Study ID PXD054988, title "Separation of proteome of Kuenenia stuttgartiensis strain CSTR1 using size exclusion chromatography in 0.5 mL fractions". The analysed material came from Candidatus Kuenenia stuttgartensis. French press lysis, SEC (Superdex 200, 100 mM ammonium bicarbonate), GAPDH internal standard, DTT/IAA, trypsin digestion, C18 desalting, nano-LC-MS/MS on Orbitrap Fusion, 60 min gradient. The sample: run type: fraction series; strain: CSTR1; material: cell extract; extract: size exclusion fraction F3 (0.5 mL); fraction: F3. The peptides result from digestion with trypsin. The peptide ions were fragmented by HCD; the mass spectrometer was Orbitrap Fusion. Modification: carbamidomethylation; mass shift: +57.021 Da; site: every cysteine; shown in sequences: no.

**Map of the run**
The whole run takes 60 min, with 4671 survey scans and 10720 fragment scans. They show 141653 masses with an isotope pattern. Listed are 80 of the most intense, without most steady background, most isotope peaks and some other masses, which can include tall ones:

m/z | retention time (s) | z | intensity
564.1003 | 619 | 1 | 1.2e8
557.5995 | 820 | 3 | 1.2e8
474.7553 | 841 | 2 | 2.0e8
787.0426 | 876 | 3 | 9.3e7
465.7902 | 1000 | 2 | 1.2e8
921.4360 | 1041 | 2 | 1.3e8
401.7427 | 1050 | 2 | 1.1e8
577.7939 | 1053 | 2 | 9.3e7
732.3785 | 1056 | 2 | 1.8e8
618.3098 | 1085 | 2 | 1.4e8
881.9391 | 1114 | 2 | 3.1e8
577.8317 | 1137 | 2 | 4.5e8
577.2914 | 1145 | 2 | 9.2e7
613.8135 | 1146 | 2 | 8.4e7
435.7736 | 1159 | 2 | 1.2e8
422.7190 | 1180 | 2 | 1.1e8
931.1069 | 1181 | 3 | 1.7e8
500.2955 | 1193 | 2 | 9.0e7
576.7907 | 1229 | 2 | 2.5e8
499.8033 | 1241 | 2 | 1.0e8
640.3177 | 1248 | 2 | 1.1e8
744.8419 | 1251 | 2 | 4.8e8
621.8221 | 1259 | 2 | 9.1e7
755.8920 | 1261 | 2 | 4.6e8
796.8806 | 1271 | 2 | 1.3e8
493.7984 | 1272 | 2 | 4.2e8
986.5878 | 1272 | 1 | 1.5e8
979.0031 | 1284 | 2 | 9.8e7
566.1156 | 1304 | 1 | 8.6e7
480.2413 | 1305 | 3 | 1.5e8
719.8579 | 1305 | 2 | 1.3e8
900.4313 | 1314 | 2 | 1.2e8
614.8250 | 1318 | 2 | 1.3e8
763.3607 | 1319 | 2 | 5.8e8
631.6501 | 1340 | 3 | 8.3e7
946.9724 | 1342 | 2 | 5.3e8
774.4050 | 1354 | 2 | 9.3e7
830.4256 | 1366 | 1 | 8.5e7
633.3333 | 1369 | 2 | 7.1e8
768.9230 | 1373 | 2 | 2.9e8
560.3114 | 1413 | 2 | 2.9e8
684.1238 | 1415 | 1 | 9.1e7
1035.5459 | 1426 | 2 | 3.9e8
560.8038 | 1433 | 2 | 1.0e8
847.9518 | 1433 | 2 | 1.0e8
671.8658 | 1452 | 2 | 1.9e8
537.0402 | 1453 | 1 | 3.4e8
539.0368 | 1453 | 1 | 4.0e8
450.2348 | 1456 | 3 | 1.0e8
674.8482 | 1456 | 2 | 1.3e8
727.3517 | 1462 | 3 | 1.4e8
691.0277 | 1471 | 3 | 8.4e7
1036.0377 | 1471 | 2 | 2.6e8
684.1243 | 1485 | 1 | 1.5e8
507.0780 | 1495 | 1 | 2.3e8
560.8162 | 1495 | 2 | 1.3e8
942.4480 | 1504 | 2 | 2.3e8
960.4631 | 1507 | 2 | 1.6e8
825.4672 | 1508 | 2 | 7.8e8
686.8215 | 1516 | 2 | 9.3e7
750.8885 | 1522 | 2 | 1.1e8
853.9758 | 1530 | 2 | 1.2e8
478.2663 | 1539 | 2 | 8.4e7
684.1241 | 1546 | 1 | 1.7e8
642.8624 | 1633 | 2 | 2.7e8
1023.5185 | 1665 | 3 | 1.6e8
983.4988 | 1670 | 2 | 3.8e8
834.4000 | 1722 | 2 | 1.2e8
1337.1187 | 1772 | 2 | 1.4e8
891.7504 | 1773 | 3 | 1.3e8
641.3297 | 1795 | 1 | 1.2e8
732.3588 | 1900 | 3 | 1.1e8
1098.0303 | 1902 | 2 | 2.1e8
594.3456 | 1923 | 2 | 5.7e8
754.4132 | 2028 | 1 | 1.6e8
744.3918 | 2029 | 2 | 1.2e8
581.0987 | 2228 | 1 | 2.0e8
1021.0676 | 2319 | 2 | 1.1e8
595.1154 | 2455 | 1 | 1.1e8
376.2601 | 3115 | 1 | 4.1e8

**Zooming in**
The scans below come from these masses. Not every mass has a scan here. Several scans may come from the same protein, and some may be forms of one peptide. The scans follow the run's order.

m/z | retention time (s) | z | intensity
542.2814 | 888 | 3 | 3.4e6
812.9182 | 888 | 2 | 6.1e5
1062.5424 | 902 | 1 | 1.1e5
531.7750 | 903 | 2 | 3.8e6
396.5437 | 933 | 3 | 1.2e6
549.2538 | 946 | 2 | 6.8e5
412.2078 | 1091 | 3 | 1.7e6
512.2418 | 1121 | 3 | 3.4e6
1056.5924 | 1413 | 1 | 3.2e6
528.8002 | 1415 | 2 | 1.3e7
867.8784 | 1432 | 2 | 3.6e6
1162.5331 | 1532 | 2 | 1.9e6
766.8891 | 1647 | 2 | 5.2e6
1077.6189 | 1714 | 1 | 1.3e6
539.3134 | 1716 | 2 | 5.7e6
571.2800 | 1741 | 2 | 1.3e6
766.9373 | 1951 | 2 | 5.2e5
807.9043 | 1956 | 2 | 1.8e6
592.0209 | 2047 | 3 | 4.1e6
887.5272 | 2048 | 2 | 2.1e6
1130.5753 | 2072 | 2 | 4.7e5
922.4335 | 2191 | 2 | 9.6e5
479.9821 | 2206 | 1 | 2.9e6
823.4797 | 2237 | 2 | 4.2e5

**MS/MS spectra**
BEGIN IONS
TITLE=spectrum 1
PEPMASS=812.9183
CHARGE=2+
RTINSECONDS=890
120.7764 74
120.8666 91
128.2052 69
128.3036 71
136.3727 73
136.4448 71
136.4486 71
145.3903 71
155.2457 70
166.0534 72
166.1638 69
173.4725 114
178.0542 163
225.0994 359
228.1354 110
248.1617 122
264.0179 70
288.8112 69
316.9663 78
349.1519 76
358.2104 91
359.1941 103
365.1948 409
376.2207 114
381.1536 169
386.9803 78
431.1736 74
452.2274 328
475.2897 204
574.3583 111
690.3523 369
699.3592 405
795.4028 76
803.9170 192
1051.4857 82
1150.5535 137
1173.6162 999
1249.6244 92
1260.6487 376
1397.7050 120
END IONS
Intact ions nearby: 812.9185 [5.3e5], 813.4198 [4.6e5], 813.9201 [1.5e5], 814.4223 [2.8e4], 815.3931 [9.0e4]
Fragment matches: 225.10 internal-HS, 228.14 b2, 248.16 y2, 358.21 y3-H2O, 359.19 y3-NH3, 365.19 b3, 376.22 y3, 452.23 b4, 475.29 y4, 574.36 y5, 690.35 y13-H2O++, 699.36 y13++, 803.92 precursor-H2O++, 1051.49 b10, 1150.55 b11, 1173.62 y11, 1249.62 b12, 1260.65 y12, 1397.71 y13
Hits: {"VQHSPSSDNVVVQTK": "99%"}
Protein: 3-keto-alpha-glucoside-1,2-lyase/3-keto-2-hydroxy-glucal hydratase domain-containing protein (kuste3741, Q1Q3B7, Kuenenia stuttgartiensis)

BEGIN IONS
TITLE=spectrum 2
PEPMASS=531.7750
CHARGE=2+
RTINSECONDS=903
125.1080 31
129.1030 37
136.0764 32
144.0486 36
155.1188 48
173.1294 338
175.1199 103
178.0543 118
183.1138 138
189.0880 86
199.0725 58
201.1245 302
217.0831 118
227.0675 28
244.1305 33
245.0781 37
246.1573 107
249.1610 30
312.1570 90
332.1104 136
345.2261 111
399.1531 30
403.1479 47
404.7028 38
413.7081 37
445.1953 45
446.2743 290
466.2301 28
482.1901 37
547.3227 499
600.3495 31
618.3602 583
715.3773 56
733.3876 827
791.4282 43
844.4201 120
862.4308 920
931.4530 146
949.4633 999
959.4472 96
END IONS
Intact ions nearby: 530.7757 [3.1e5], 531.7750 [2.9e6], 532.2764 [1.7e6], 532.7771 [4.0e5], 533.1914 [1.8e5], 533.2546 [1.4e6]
Fragment matches: 173.13 a2, 175.12 y1, 183.11 b2-H2O, 189.09 internal-SE-CO, 199.07 internal-SE-H2O, 201.12 b2, 217.08 internal-SE, 227.07 internal-ED-H2O, 245.08 internal-ED, 246.16 y2, 312.16 b3-H2O, 332.11 internal-SED, 345.23 y3, 403.15 internal-SEDA, 445.20 b4, 446.27 y4, 466.23 y9-H2O++, 547.32 y5, 600.35 y6-H2O, 618.36 y6, 715.38 y7-H2O, 733.39 y7, 844.42 y8-H2O, 862.43 y8, 931.45 y9-H2O, 949.46 y9
Hits: {"LSEDATTVAR": "99%"}
Protein: Uncharacterized protein (KsCSTR_24340, A0A6G7GR69, Kuenenia stuttgartiensis)

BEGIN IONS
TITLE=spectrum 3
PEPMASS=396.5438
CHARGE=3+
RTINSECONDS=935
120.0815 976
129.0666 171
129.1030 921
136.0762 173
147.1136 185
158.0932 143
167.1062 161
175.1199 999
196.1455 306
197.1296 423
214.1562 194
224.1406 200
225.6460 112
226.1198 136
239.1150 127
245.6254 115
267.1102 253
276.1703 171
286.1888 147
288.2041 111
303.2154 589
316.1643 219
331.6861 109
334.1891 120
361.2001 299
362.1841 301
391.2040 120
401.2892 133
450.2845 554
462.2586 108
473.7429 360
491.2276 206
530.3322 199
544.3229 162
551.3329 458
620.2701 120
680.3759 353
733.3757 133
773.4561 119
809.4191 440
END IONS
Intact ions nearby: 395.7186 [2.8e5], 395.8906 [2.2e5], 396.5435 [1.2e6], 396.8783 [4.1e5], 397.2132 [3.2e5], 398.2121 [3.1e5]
Fragment matches: 120.08 imm. F, 158.09 y1-NH3, 175.12 y1, 214.16 a2, 224.14 b2-H2O, 225.65 y3++, 239.12 internal-HE-CO, 245.63 b4-H2O++, 267.11 internal-HE, 276.17 y4++, 286.19 y2-NH3, 303.22 y2, 316.16 y7+++, 331.69 y5-H2O++, 361.20 b3-H2O, 362.18 b3-NH3, 450.28 y3, 473.74 y7++, 491.23 b4-NH3, 551.33 y4, 620.27 b5-NH3, 680.38 y5, 809.42 y6
Hits: {"QIHEETFKR": "99%"}
Protein: Uncharacterized protein (KsCSTR_24340, A0A6G7GR69, Kuenenia stuttgartiensis)

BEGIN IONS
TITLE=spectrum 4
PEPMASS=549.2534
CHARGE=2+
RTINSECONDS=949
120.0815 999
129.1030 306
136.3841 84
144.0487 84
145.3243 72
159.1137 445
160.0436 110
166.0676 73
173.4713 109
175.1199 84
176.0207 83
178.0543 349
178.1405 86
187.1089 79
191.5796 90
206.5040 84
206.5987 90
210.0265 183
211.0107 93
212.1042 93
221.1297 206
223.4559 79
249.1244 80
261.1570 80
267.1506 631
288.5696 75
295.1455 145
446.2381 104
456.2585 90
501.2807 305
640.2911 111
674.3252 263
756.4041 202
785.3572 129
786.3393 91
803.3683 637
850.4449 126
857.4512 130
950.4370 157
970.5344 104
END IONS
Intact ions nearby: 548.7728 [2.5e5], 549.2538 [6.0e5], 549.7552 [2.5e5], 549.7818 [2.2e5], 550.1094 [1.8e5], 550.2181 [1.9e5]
Fragment matches: 120.08 imm. F, 129.10 y1-H2O, 261.16 y2, 267.15 a2, 295.15 b2, 446.24 y4, 674.33 y6, 785.36 y7-H2O, 786.34 y7-NH3, 803.37 y7, 950.44 y8
Hits: {"FFENNGQNK": "99%"}
Protein: Uncharacterized protein (KsCSTR_24340, A0A6G7GR69, Kuenenia stuttgartiensis)

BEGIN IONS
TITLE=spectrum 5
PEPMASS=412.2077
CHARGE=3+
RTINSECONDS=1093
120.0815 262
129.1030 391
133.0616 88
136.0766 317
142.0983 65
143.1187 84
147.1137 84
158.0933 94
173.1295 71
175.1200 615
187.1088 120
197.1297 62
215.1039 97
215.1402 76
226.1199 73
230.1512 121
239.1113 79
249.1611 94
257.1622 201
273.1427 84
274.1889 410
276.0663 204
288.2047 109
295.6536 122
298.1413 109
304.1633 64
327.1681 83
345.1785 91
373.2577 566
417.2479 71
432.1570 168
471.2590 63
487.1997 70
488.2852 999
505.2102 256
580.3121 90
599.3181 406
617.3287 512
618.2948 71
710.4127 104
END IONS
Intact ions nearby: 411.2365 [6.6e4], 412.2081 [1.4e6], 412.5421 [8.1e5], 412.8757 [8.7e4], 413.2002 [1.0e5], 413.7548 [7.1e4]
Fragment matches: 158.09 y1-NH3, 175.12 y1, 187.11 internal-DV-CO, 215.10 internal-DV, 230.15 b2, 257.16 y2-NH3, 274.19 y2, 276.07 internal-DC, 327.17 b3-H2O, 345.18 b3, 373.26 y3, 471.26 y4-NH3, 487.20 b4-H2O, 488.29 y4, 505.21 b4, 599.32 y5-H2O, 617.33 y5, 618.29 b5
Hits: {"TKDCLEDVVR": "99%"}
Protein: Uncharacterized protein (KsCSTR_24340, A0A6G7GR69, Kuenenia stuttgartiensis)

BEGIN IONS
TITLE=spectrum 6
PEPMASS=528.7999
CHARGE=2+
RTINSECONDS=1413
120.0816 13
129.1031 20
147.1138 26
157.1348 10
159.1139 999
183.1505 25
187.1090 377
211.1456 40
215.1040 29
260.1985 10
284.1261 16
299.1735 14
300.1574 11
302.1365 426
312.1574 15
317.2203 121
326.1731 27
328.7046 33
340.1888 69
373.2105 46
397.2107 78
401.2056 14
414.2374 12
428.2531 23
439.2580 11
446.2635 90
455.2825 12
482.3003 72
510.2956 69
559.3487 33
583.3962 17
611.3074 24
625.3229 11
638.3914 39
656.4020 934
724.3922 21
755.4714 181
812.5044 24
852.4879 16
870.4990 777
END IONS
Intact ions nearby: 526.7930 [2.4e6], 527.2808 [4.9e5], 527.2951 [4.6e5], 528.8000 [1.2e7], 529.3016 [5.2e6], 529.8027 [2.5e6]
Fragment matches: 129.10 y1-H2O, 147.11 y1, 159.11 a2, 183.15 internal-PL-CO, 187.11 b2, 211.15 internal-PL, 215.10 internal-VD, 260.20 y2, 284.13 b3-H2O, 300.16 internal-LEG, 302.14 b3, 312.16 internal-DVP, 317.22 y3, 328.70 y6++, 340.19 internal-PLE, 373.21 a4, 397.21 internal-PLEG, 401.21 b4, 428.25 y4-H2O, 439.26 internal-VPLE, 446.26 y4, 510.30 internal-PLEGL, 559.35 y5, 638.39 y6-H2O, 656.40 y6, 755.47 y7, 852.49 y8-H2O, 870.50 y8
Hits: {"SVDVPLEGLK": "99%"}
Protein: Uncharacterized protein (KsCSTR_24340, A0A6G7GR69, Kuenenia stuttgartiensis)

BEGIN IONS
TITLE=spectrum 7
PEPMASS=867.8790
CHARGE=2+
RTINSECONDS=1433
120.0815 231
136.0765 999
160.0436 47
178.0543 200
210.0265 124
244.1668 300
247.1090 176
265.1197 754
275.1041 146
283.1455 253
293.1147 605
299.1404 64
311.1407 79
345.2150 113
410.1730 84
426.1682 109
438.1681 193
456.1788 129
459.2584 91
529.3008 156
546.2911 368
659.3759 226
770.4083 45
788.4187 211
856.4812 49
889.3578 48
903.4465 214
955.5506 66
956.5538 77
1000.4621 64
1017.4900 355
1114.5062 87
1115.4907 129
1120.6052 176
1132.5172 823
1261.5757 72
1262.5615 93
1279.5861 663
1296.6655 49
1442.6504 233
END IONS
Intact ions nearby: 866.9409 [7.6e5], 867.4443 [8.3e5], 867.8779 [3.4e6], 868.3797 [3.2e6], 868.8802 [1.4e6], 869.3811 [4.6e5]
Fragment matches: 120.08 imm. F, 136.08 imm. Y, 244.17 y2, 265.12 a2, 275.10 b2-H2O, 283.15 internal-YF-CO, 293.11 b2, 311.14 internal-YF, 345.22 y3, 426.17 internal-YFD, 438.17 b3-H2O, 456.18 b3, 459.26 y4, 546.29 y5, 659.38 y6, 770.41 y7-H2O, 788.42 y7, 903.45 y8, 1000.46 y9-NH3, 1017.49 y9, 1114.51 y10-H2O, 1115.49 y10-NH3, 1132.52 y10, 1261.58 y11-H2O, 1262.56 y11-NH3, 1279.59 y11, 1442.65 y12
Hits: {"EYYFDNDELSNTPK": "99%"}
Protein: 3-keto-alpha-glucoside-1,2-lyase/3-keto-2-hydroxy-glucal hydratase domain-containing protein (kuste3741, Q1Q3B7, Kuenenia stuttgartiensis)

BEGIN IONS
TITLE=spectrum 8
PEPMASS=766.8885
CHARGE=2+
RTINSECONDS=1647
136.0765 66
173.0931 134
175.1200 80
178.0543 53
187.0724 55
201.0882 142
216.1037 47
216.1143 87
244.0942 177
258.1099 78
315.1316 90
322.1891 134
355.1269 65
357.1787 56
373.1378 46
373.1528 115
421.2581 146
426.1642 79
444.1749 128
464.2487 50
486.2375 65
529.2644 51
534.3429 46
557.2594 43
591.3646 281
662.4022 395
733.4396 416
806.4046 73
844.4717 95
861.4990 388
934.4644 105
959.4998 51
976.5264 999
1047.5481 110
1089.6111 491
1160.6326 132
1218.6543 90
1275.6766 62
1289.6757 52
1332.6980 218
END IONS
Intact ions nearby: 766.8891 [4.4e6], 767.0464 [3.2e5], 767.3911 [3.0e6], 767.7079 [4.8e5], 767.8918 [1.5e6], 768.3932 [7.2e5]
Fragment matches: 173.09 a2, 175.12 y1, 187.07 internal-EG, 201.09 b2, 244.09 internal-DQ, 258.11 b3, 315.13 b4, 322.19 y2, 357.18 internal-IDQ, 373.14 internal-EGGE, 421.26 y3, 426.16 b5-H2O, 444.17 b5, 529.26 a6, 534.34 y4, 557.26 b6, 591.36 y5, 662.40 y6, 733.44 y7, 844.47 y8-NH3, 861.50 y8, 959.50 y9-NH3, 976.53 y9, 1089.61 y10, 1218.65 y11, 1275.68 y12, 1332.70 y13
Hits: {"AEGGEIDQAAGLVFR": "99%"}
Protein: 3-keto-alpha-glucoside-1,2-lyase/3-keto-2-hydroxy-glucal hydratase domain-containing protein (kuste3741, Q1Q3B7, Kuenenia stuttgartiensis)

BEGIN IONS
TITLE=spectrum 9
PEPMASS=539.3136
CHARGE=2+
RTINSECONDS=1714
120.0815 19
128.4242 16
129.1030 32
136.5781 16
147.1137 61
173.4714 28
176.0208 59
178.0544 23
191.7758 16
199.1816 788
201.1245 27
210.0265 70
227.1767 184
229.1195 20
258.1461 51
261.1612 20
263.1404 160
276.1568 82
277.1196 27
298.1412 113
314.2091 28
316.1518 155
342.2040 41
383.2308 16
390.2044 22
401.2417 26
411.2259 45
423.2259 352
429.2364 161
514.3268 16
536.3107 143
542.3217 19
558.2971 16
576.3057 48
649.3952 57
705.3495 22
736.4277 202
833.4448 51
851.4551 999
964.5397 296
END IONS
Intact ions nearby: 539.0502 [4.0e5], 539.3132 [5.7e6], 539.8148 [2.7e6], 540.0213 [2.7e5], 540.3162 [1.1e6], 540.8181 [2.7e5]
Fragment matches: 120.08 imm. F, 129.10 y1-H2O, 147.11 y1, 199.18 a2, 201.12 internal-SL, 227.18 b2, 229.12 internal-LD, 258.15 y2-H2O, 261.16 internal-IF, 276.16 y2, 277.12 internal-FE, 298.14 internal-LDS-H2O, 314.21 a3, 316.15 internal-LDS, 342.20 b3, 390.20 internal-IFE, 401.24 a4, 411.23 b4-H2O, 423.23 y3, 429.24 b4, 514.33 a5, 536.31 y4, 542.32 b5, 649.40 y5, 736.43 y6, 833.44 y7-H2O, 851.46 y7, 964.54 y8
Hits: {"LLDSLIFEK": "99%"}
Protein: Uncharacterized protein (KsCSTR_24340, A0A6G7GR69, Kuenenia stuttgartiensis)

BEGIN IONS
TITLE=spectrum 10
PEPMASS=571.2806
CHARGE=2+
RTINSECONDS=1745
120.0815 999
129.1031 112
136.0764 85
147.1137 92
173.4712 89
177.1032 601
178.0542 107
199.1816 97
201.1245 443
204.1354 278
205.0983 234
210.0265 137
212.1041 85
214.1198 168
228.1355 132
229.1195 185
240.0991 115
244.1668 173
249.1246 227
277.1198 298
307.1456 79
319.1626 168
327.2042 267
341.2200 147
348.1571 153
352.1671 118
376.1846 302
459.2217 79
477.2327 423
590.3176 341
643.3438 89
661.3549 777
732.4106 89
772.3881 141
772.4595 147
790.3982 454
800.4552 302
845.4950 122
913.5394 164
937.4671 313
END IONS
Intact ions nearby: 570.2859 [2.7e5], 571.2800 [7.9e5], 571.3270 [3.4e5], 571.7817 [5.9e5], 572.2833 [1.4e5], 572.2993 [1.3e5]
Fragment matches: 120.08 imm. F, 129.10 y1-H2O, 147.11 y1, 177.10 a2, 204.14 y2, 205.10 b2, 249.12 internal-FE-CO, 277.12 internal-FE, 319.16 y3, 348.16 internal-FEA, 352.17 b3, 376.18 y4, 459.22 y5-H2O, 477.23 y5, 590.32 y6, 643.34 y7-H2O, 661.35 y7, 772.39 y8-H2O, 790.40 y8, 937.47 y9
Hits: {"GFFEALTGN[Deamidated]GK": "99%"}
Protein: 3-keto-alpha-glucoside-1,2-lyase/3-keto-2-hydroxy-glucal hydratase domain-containing protein (kuste3741, Q1Q3B7, Kuenenia stuttgartiensis)

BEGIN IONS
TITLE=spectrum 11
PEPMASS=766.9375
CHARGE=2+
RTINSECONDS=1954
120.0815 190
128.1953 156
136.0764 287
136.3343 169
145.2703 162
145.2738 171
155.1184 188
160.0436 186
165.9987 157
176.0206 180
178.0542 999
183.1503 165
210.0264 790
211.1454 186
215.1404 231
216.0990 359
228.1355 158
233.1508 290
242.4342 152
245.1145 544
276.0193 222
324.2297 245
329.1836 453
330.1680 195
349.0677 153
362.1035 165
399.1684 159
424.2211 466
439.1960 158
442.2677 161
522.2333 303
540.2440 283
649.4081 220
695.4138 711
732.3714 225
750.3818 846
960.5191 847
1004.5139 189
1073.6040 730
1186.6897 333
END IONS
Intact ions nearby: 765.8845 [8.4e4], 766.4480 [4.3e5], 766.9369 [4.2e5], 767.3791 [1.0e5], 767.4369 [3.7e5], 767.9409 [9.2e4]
Fragment matches: 183.15 internal-PI-CO, 211.15 internal-PI, 215.14 y2-H2O, 216.10 internal-NT, 228.14 internal-IN, 233.15 y2, 324.23 internal-IPI, 329.18 y3-H2O, 330.17 y3-NH3, 424.22 b8++, 439.20 b4, 442.27 y4-H2O, 522.23 b5-H2O, 540.24 b5, 732.37 b7-H2O, 750.38 b7, 960.52 b9, 1073.60 b10, 1186.69 b11
Hits: {"EAHTTPIPILINTL": "99%"}
Protein: Uncharacterized protein (KsCSTR_24340, A0A6G7GR69, Kuenenia stuttgartiensis)

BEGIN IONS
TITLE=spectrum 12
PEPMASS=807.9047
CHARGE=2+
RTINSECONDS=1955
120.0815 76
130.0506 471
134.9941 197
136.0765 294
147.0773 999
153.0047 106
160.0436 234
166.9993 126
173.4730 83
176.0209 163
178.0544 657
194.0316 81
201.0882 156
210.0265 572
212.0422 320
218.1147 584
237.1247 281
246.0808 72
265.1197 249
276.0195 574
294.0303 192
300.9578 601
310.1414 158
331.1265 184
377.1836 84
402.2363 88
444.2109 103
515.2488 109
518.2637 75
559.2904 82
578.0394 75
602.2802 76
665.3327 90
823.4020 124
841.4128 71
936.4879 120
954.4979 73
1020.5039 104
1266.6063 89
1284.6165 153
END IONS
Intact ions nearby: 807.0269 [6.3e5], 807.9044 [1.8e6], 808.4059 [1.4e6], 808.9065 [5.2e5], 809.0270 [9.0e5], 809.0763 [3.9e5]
Fragment matches: 120.08 imm. F, 130.05 y1-NH3, 136.08 imm. Y, 147.08 y1, 201.09 y2-NH3, 218.11 y2, 237.12 a2, 265.12 b2, 331.13 internal-SNE, 444.21 internal-ISNE, 518.26 b5-H2O, 665.33 b6-H2O, 823.40 b8-H2O, 841.41 b8, 936.49 b9-H2O, 954.50 b9, 1266.61 b12-H2O, 1284.62 b12
Hits: {"TYLGTFTGISNELAQ": "90%"}
Protein: Uncharacterized protein (KsCSTR_24340, A0A6G7GR69, Kuenenia stuttgartiensis)

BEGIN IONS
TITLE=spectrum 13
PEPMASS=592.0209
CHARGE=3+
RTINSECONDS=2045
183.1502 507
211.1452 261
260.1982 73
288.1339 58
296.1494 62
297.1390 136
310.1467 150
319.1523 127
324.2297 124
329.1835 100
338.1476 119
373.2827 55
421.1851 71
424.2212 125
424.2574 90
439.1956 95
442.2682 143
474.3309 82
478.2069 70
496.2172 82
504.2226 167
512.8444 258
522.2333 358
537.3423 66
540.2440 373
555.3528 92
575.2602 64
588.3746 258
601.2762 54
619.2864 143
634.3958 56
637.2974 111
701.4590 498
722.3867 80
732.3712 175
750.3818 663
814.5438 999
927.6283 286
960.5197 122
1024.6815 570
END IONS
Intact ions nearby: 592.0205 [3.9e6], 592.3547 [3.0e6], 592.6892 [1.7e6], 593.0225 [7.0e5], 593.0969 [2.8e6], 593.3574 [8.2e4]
Relative to scan 11, this peptide measures about 241.18 Da heavier. Shared peaks include that scan's b4, b5, b7, b8++ and b9. Shifted by that mass: scan 11's y2 to 474.33 (y4 here).
Fragment matches: 183.15 internal-PI-CO, 211.15 internal-PI, 260.20 y2, 319.15 b6++, 324.23 internal-IPI, 329.18 internal-INT, 338.15 b3, 373.28 y3, 421.19 b4-H2O, 424.22 b8++, 439.20 b4, 442.27 internal-LINT, 474.33 y4, 512.84 y9++, 522.23 b5-H2O, 540.24 b5, 588.37 y5, 619.29 b6-H2O, 637.30 b6, 701.46 y6, 722.39 a7, 732.37 b7-H2O, 750.38 b7, 814.54 y7, 927.63 y8, 960.52 b9, 1024.68 y9
Hits: {"EAHTTPIPILINTLLK": "99%"}
Protein: Uncharacterized protein (KsCSTR_24340, A0A6G7GR69, Kuenenia stuttgartiensis)

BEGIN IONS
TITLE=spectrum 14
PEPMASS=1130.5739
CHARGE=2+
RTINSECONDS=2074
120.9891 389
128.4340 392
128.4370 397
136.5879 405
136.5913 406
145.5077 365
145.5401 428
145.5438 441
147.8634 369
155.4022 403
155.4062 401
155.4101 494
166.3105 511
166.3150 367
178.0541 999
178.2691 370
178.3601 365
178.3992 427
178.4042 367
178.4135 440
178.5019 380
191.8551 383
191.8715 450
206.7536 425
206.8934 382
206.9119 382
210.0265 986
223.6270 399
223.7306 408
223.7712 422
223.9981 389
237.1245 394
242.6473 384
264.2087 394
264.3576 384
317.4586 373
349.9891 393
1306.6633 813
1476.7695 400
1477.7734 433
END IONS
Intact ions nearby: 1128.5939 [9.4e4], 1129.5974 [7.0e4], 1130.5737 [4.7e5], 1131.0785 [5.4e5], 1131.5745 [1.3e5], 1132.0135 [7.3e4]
Fragment matches: 237.12 a2, 1306.66 y12, 1476.77 y14, 1477.77 y14 iso1
Hits: {"TYLGTFTGISNELAQSLTTSR": "60%", "other": "40%"}
Protein: Uncharacterized protein (KsCSTR_24340, A0A6G7GR69, Kuenenia stuttgartiensis), if the peptide is right

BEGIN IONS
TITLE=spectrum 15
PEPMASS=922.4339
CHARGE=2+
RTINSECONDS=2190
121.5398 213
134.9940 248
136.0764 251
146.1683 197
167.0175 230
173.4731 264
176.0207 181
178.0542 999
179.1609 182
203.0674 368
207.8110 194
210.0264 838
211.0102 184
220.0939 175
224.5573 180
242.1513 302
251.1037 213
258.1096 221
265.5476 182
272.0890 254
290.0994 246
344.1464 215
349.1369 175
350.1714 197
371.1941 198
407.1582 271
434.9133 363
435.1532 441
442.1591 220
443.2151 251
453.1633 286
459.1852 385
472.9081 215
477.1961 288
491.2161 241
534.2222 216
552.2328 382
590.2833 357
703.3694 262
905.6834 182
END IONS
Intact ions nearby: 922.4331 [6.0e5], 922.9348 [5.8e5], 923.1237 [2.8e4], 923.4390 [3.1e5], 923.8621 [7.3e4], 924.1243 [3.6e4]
Fragment matches: 136.08 imm. Y, 203.07 b2, 220.09 y2, 272.09 b3-H2O, 290.10 b3, 344.15 internal-DDL, 349.14 y3, 350.17 internal-SYV, 371.19 internal-IQE, 435.15 b4-H2O, 443.22 internal-DDLV, 453.16 b4, 459.19 y4-H2O, 477.20 y4, 491.22 internal-LFDD, 534.22 b5-H2O, 552.23 b5, 590.28 y5
Hits: {"SDSYVLFDDLVIQENS": "99%"}
Protein: 3-keto-alpha-glucoside-1,2-lyase/3-keto-2-hydroxy-glucal hydratase domain-containing protein (kuste3741, Q1Q3B7, Kuenenia stuttgartiensis)

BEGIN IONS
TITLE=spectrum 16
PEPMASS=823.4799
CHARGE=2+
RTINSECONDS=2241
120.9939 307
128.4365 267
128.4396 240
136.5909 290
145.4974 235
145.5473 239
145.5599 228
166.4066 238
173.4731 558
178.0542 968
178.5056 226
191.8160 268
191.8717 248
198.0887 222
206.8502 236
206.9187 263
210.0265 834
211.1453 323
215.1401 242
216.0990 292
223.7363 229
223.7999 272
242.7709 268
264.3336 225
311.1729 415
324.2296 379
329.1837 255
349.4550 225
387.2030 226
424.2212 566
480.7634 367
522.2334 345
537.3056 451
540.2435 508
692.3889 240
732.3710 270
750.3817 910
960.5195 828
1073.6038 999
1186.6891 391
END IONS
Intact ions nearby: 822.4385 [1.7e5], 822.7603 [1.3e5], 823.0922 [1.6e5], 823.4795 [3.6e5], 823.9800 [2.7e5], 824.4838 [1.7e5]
Compared with scan 11, the neutral mass is about 113.08 Da heavier. Recurring here: that scan's b5, b7, b8++, b9, b10 and b11.
Fragment matches: 311.17 internal-INT-H2O, 324.23 internal-IPI, 329.18 internal-INT, 424.22 b8++, 480.76 b9++, 522.23 b5-H2O, 537.31 b10++, 540.24 b5, 692.39 b13-H2O++, 732.37 b7-H2O, 750.38 b7, 960.52 b9, 1073.60 b10, 1186.69 b11
Hits: {"EAHTTPIPILINTLL": "90%"}
Protein: Uncharacterized protein (KsCSTR_24340, A0A6G7GR69, Kuenenia stuttgartiensis)

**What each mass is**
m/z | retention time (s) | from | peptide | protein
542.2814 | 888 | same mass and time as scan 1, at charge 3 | VQHSPSSDNVVVQTK | 3-keto-alpha-glucoside-1,2-lyase/3-keto-2-hydroxy-glucal hydratase domain-containing protein (Q1Q3B7)
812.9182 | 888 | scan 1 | VQHSPSSDNVVVQTK | 3-keto-alpha-glucoside-1,2-lyase/3-keto-2-hydroxy-glucal hydratase domain-containing protein (Q1Q3B7)
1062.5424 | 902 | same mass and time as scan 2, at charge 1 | LSEDATTVAR | Uncharacterized protein (A0A6G7GR69)
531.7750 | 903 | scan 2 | LSEDATTVAR | Uncharacterized protein (A0A6G7GR69)
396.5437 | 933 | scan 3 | QIHEETFKR | Uncharacterized protein (A0A6G7GR69)
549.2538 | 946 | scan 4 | FFENNGQNK | Uncharacterized protein (A0A6G7GR69)
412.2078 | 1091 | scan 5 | TKDCLEDVVR | Uncharacterized protein (A0A6G7GR69)
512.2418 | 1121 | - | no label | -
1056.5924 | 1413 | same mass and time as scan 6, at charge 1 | SVDVPLEGLK | Uncharacterized protein (A0A6G7GR69)
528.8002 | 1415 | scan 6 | SVDVPLEGLK | Uncharacterized protein (A0A6G7GR69)
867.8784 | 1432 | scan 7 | EYYFDNDELSNTPK | 3-keto-alpha-glucoside-1,2-lyase/3-keto-2-hydroxy-glucal hydratase domain-containing protein (Q1Q3B7)
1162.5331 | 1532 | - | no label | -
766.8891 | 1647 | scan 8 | AEGGEIDQAAGLVFR | 3-keto-alpha-glucoside-1,2-lyase/3-keto-2-hydroxy-glucal hydratase domain-containing protein (Q1Q3B7)
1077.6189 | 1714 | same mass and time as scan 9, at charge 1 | LLDSLIFEK | Uncharacterized protein (A0A6G7GR69)
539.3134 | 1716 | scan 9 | LLDSLIFEK | Uncharacterized protein (A0A6G7GR69)
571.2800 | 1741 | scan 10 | GFFEALTGN[Deamidated]GK | 3-keto-alpha-glucoside-1,2-lyase/3-keto-2-hydroxy-glucal hydratase domain-containing protein (Q1Q3B7)
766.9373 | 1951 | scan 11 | EAHTTPIPILINTL | Uncharacterized protein (A0A6G7GR69)
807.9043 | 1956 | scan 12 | TYLGTFTGISNELAQ | Uncharacterized protein (A0A6G7GR69)
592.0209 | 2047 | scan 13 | EAHTTPIPILINTLLK | Uncharacterized protein (A0A6G7GR69)
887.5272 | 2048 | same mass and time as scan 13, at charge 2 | EAHTTPIPILINTLLK | Uncharacterized protein (A0A6G7GR69)
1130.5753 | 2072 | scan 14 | TYLGTFTGISNELAQSLTTSR (uncertain) | Uncharacterized protein (A0A6G7GR69), if the peptide is right
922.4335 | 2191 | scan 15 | SDSYVLFDDLVIQENS | 3-keto-alpha-glucoside-1,2-lyase/3-keto-2-hydroxy-glucal hydratase domain-containing protein (Q1Q3B7)
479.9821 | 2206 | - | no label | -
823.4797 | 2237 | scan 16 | EAHTTPIPILINTLL | Uncharacterized protein (A0A6G7GR69)

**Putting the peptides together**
- Scans 1, 7, 8, 10 and 15: 5 peptides of 3-keto-alpha-glucoside-1,2-lyase/3-keto-2-hydroxy-glucal hydratase domain-containing protein (kuste3741, Q1Q3B7, Kuenenia stuttgartiensis). These scans cover residues 43-67, 76-90, 119-133 and 217-232 of its 232 residues.
- Scans 2, 3, 4, 5, 6, 9, 11, 12, 13 and 16: 10 peptides of Uncharacterized protein (KsCSTR_24340, A0A6G7GR69, Kuenenia stuttgartiensis). These scans cover residues 286-311, 399-413, 420-438 and 443-470 of its 476 residues. Scan 14 may belong here too.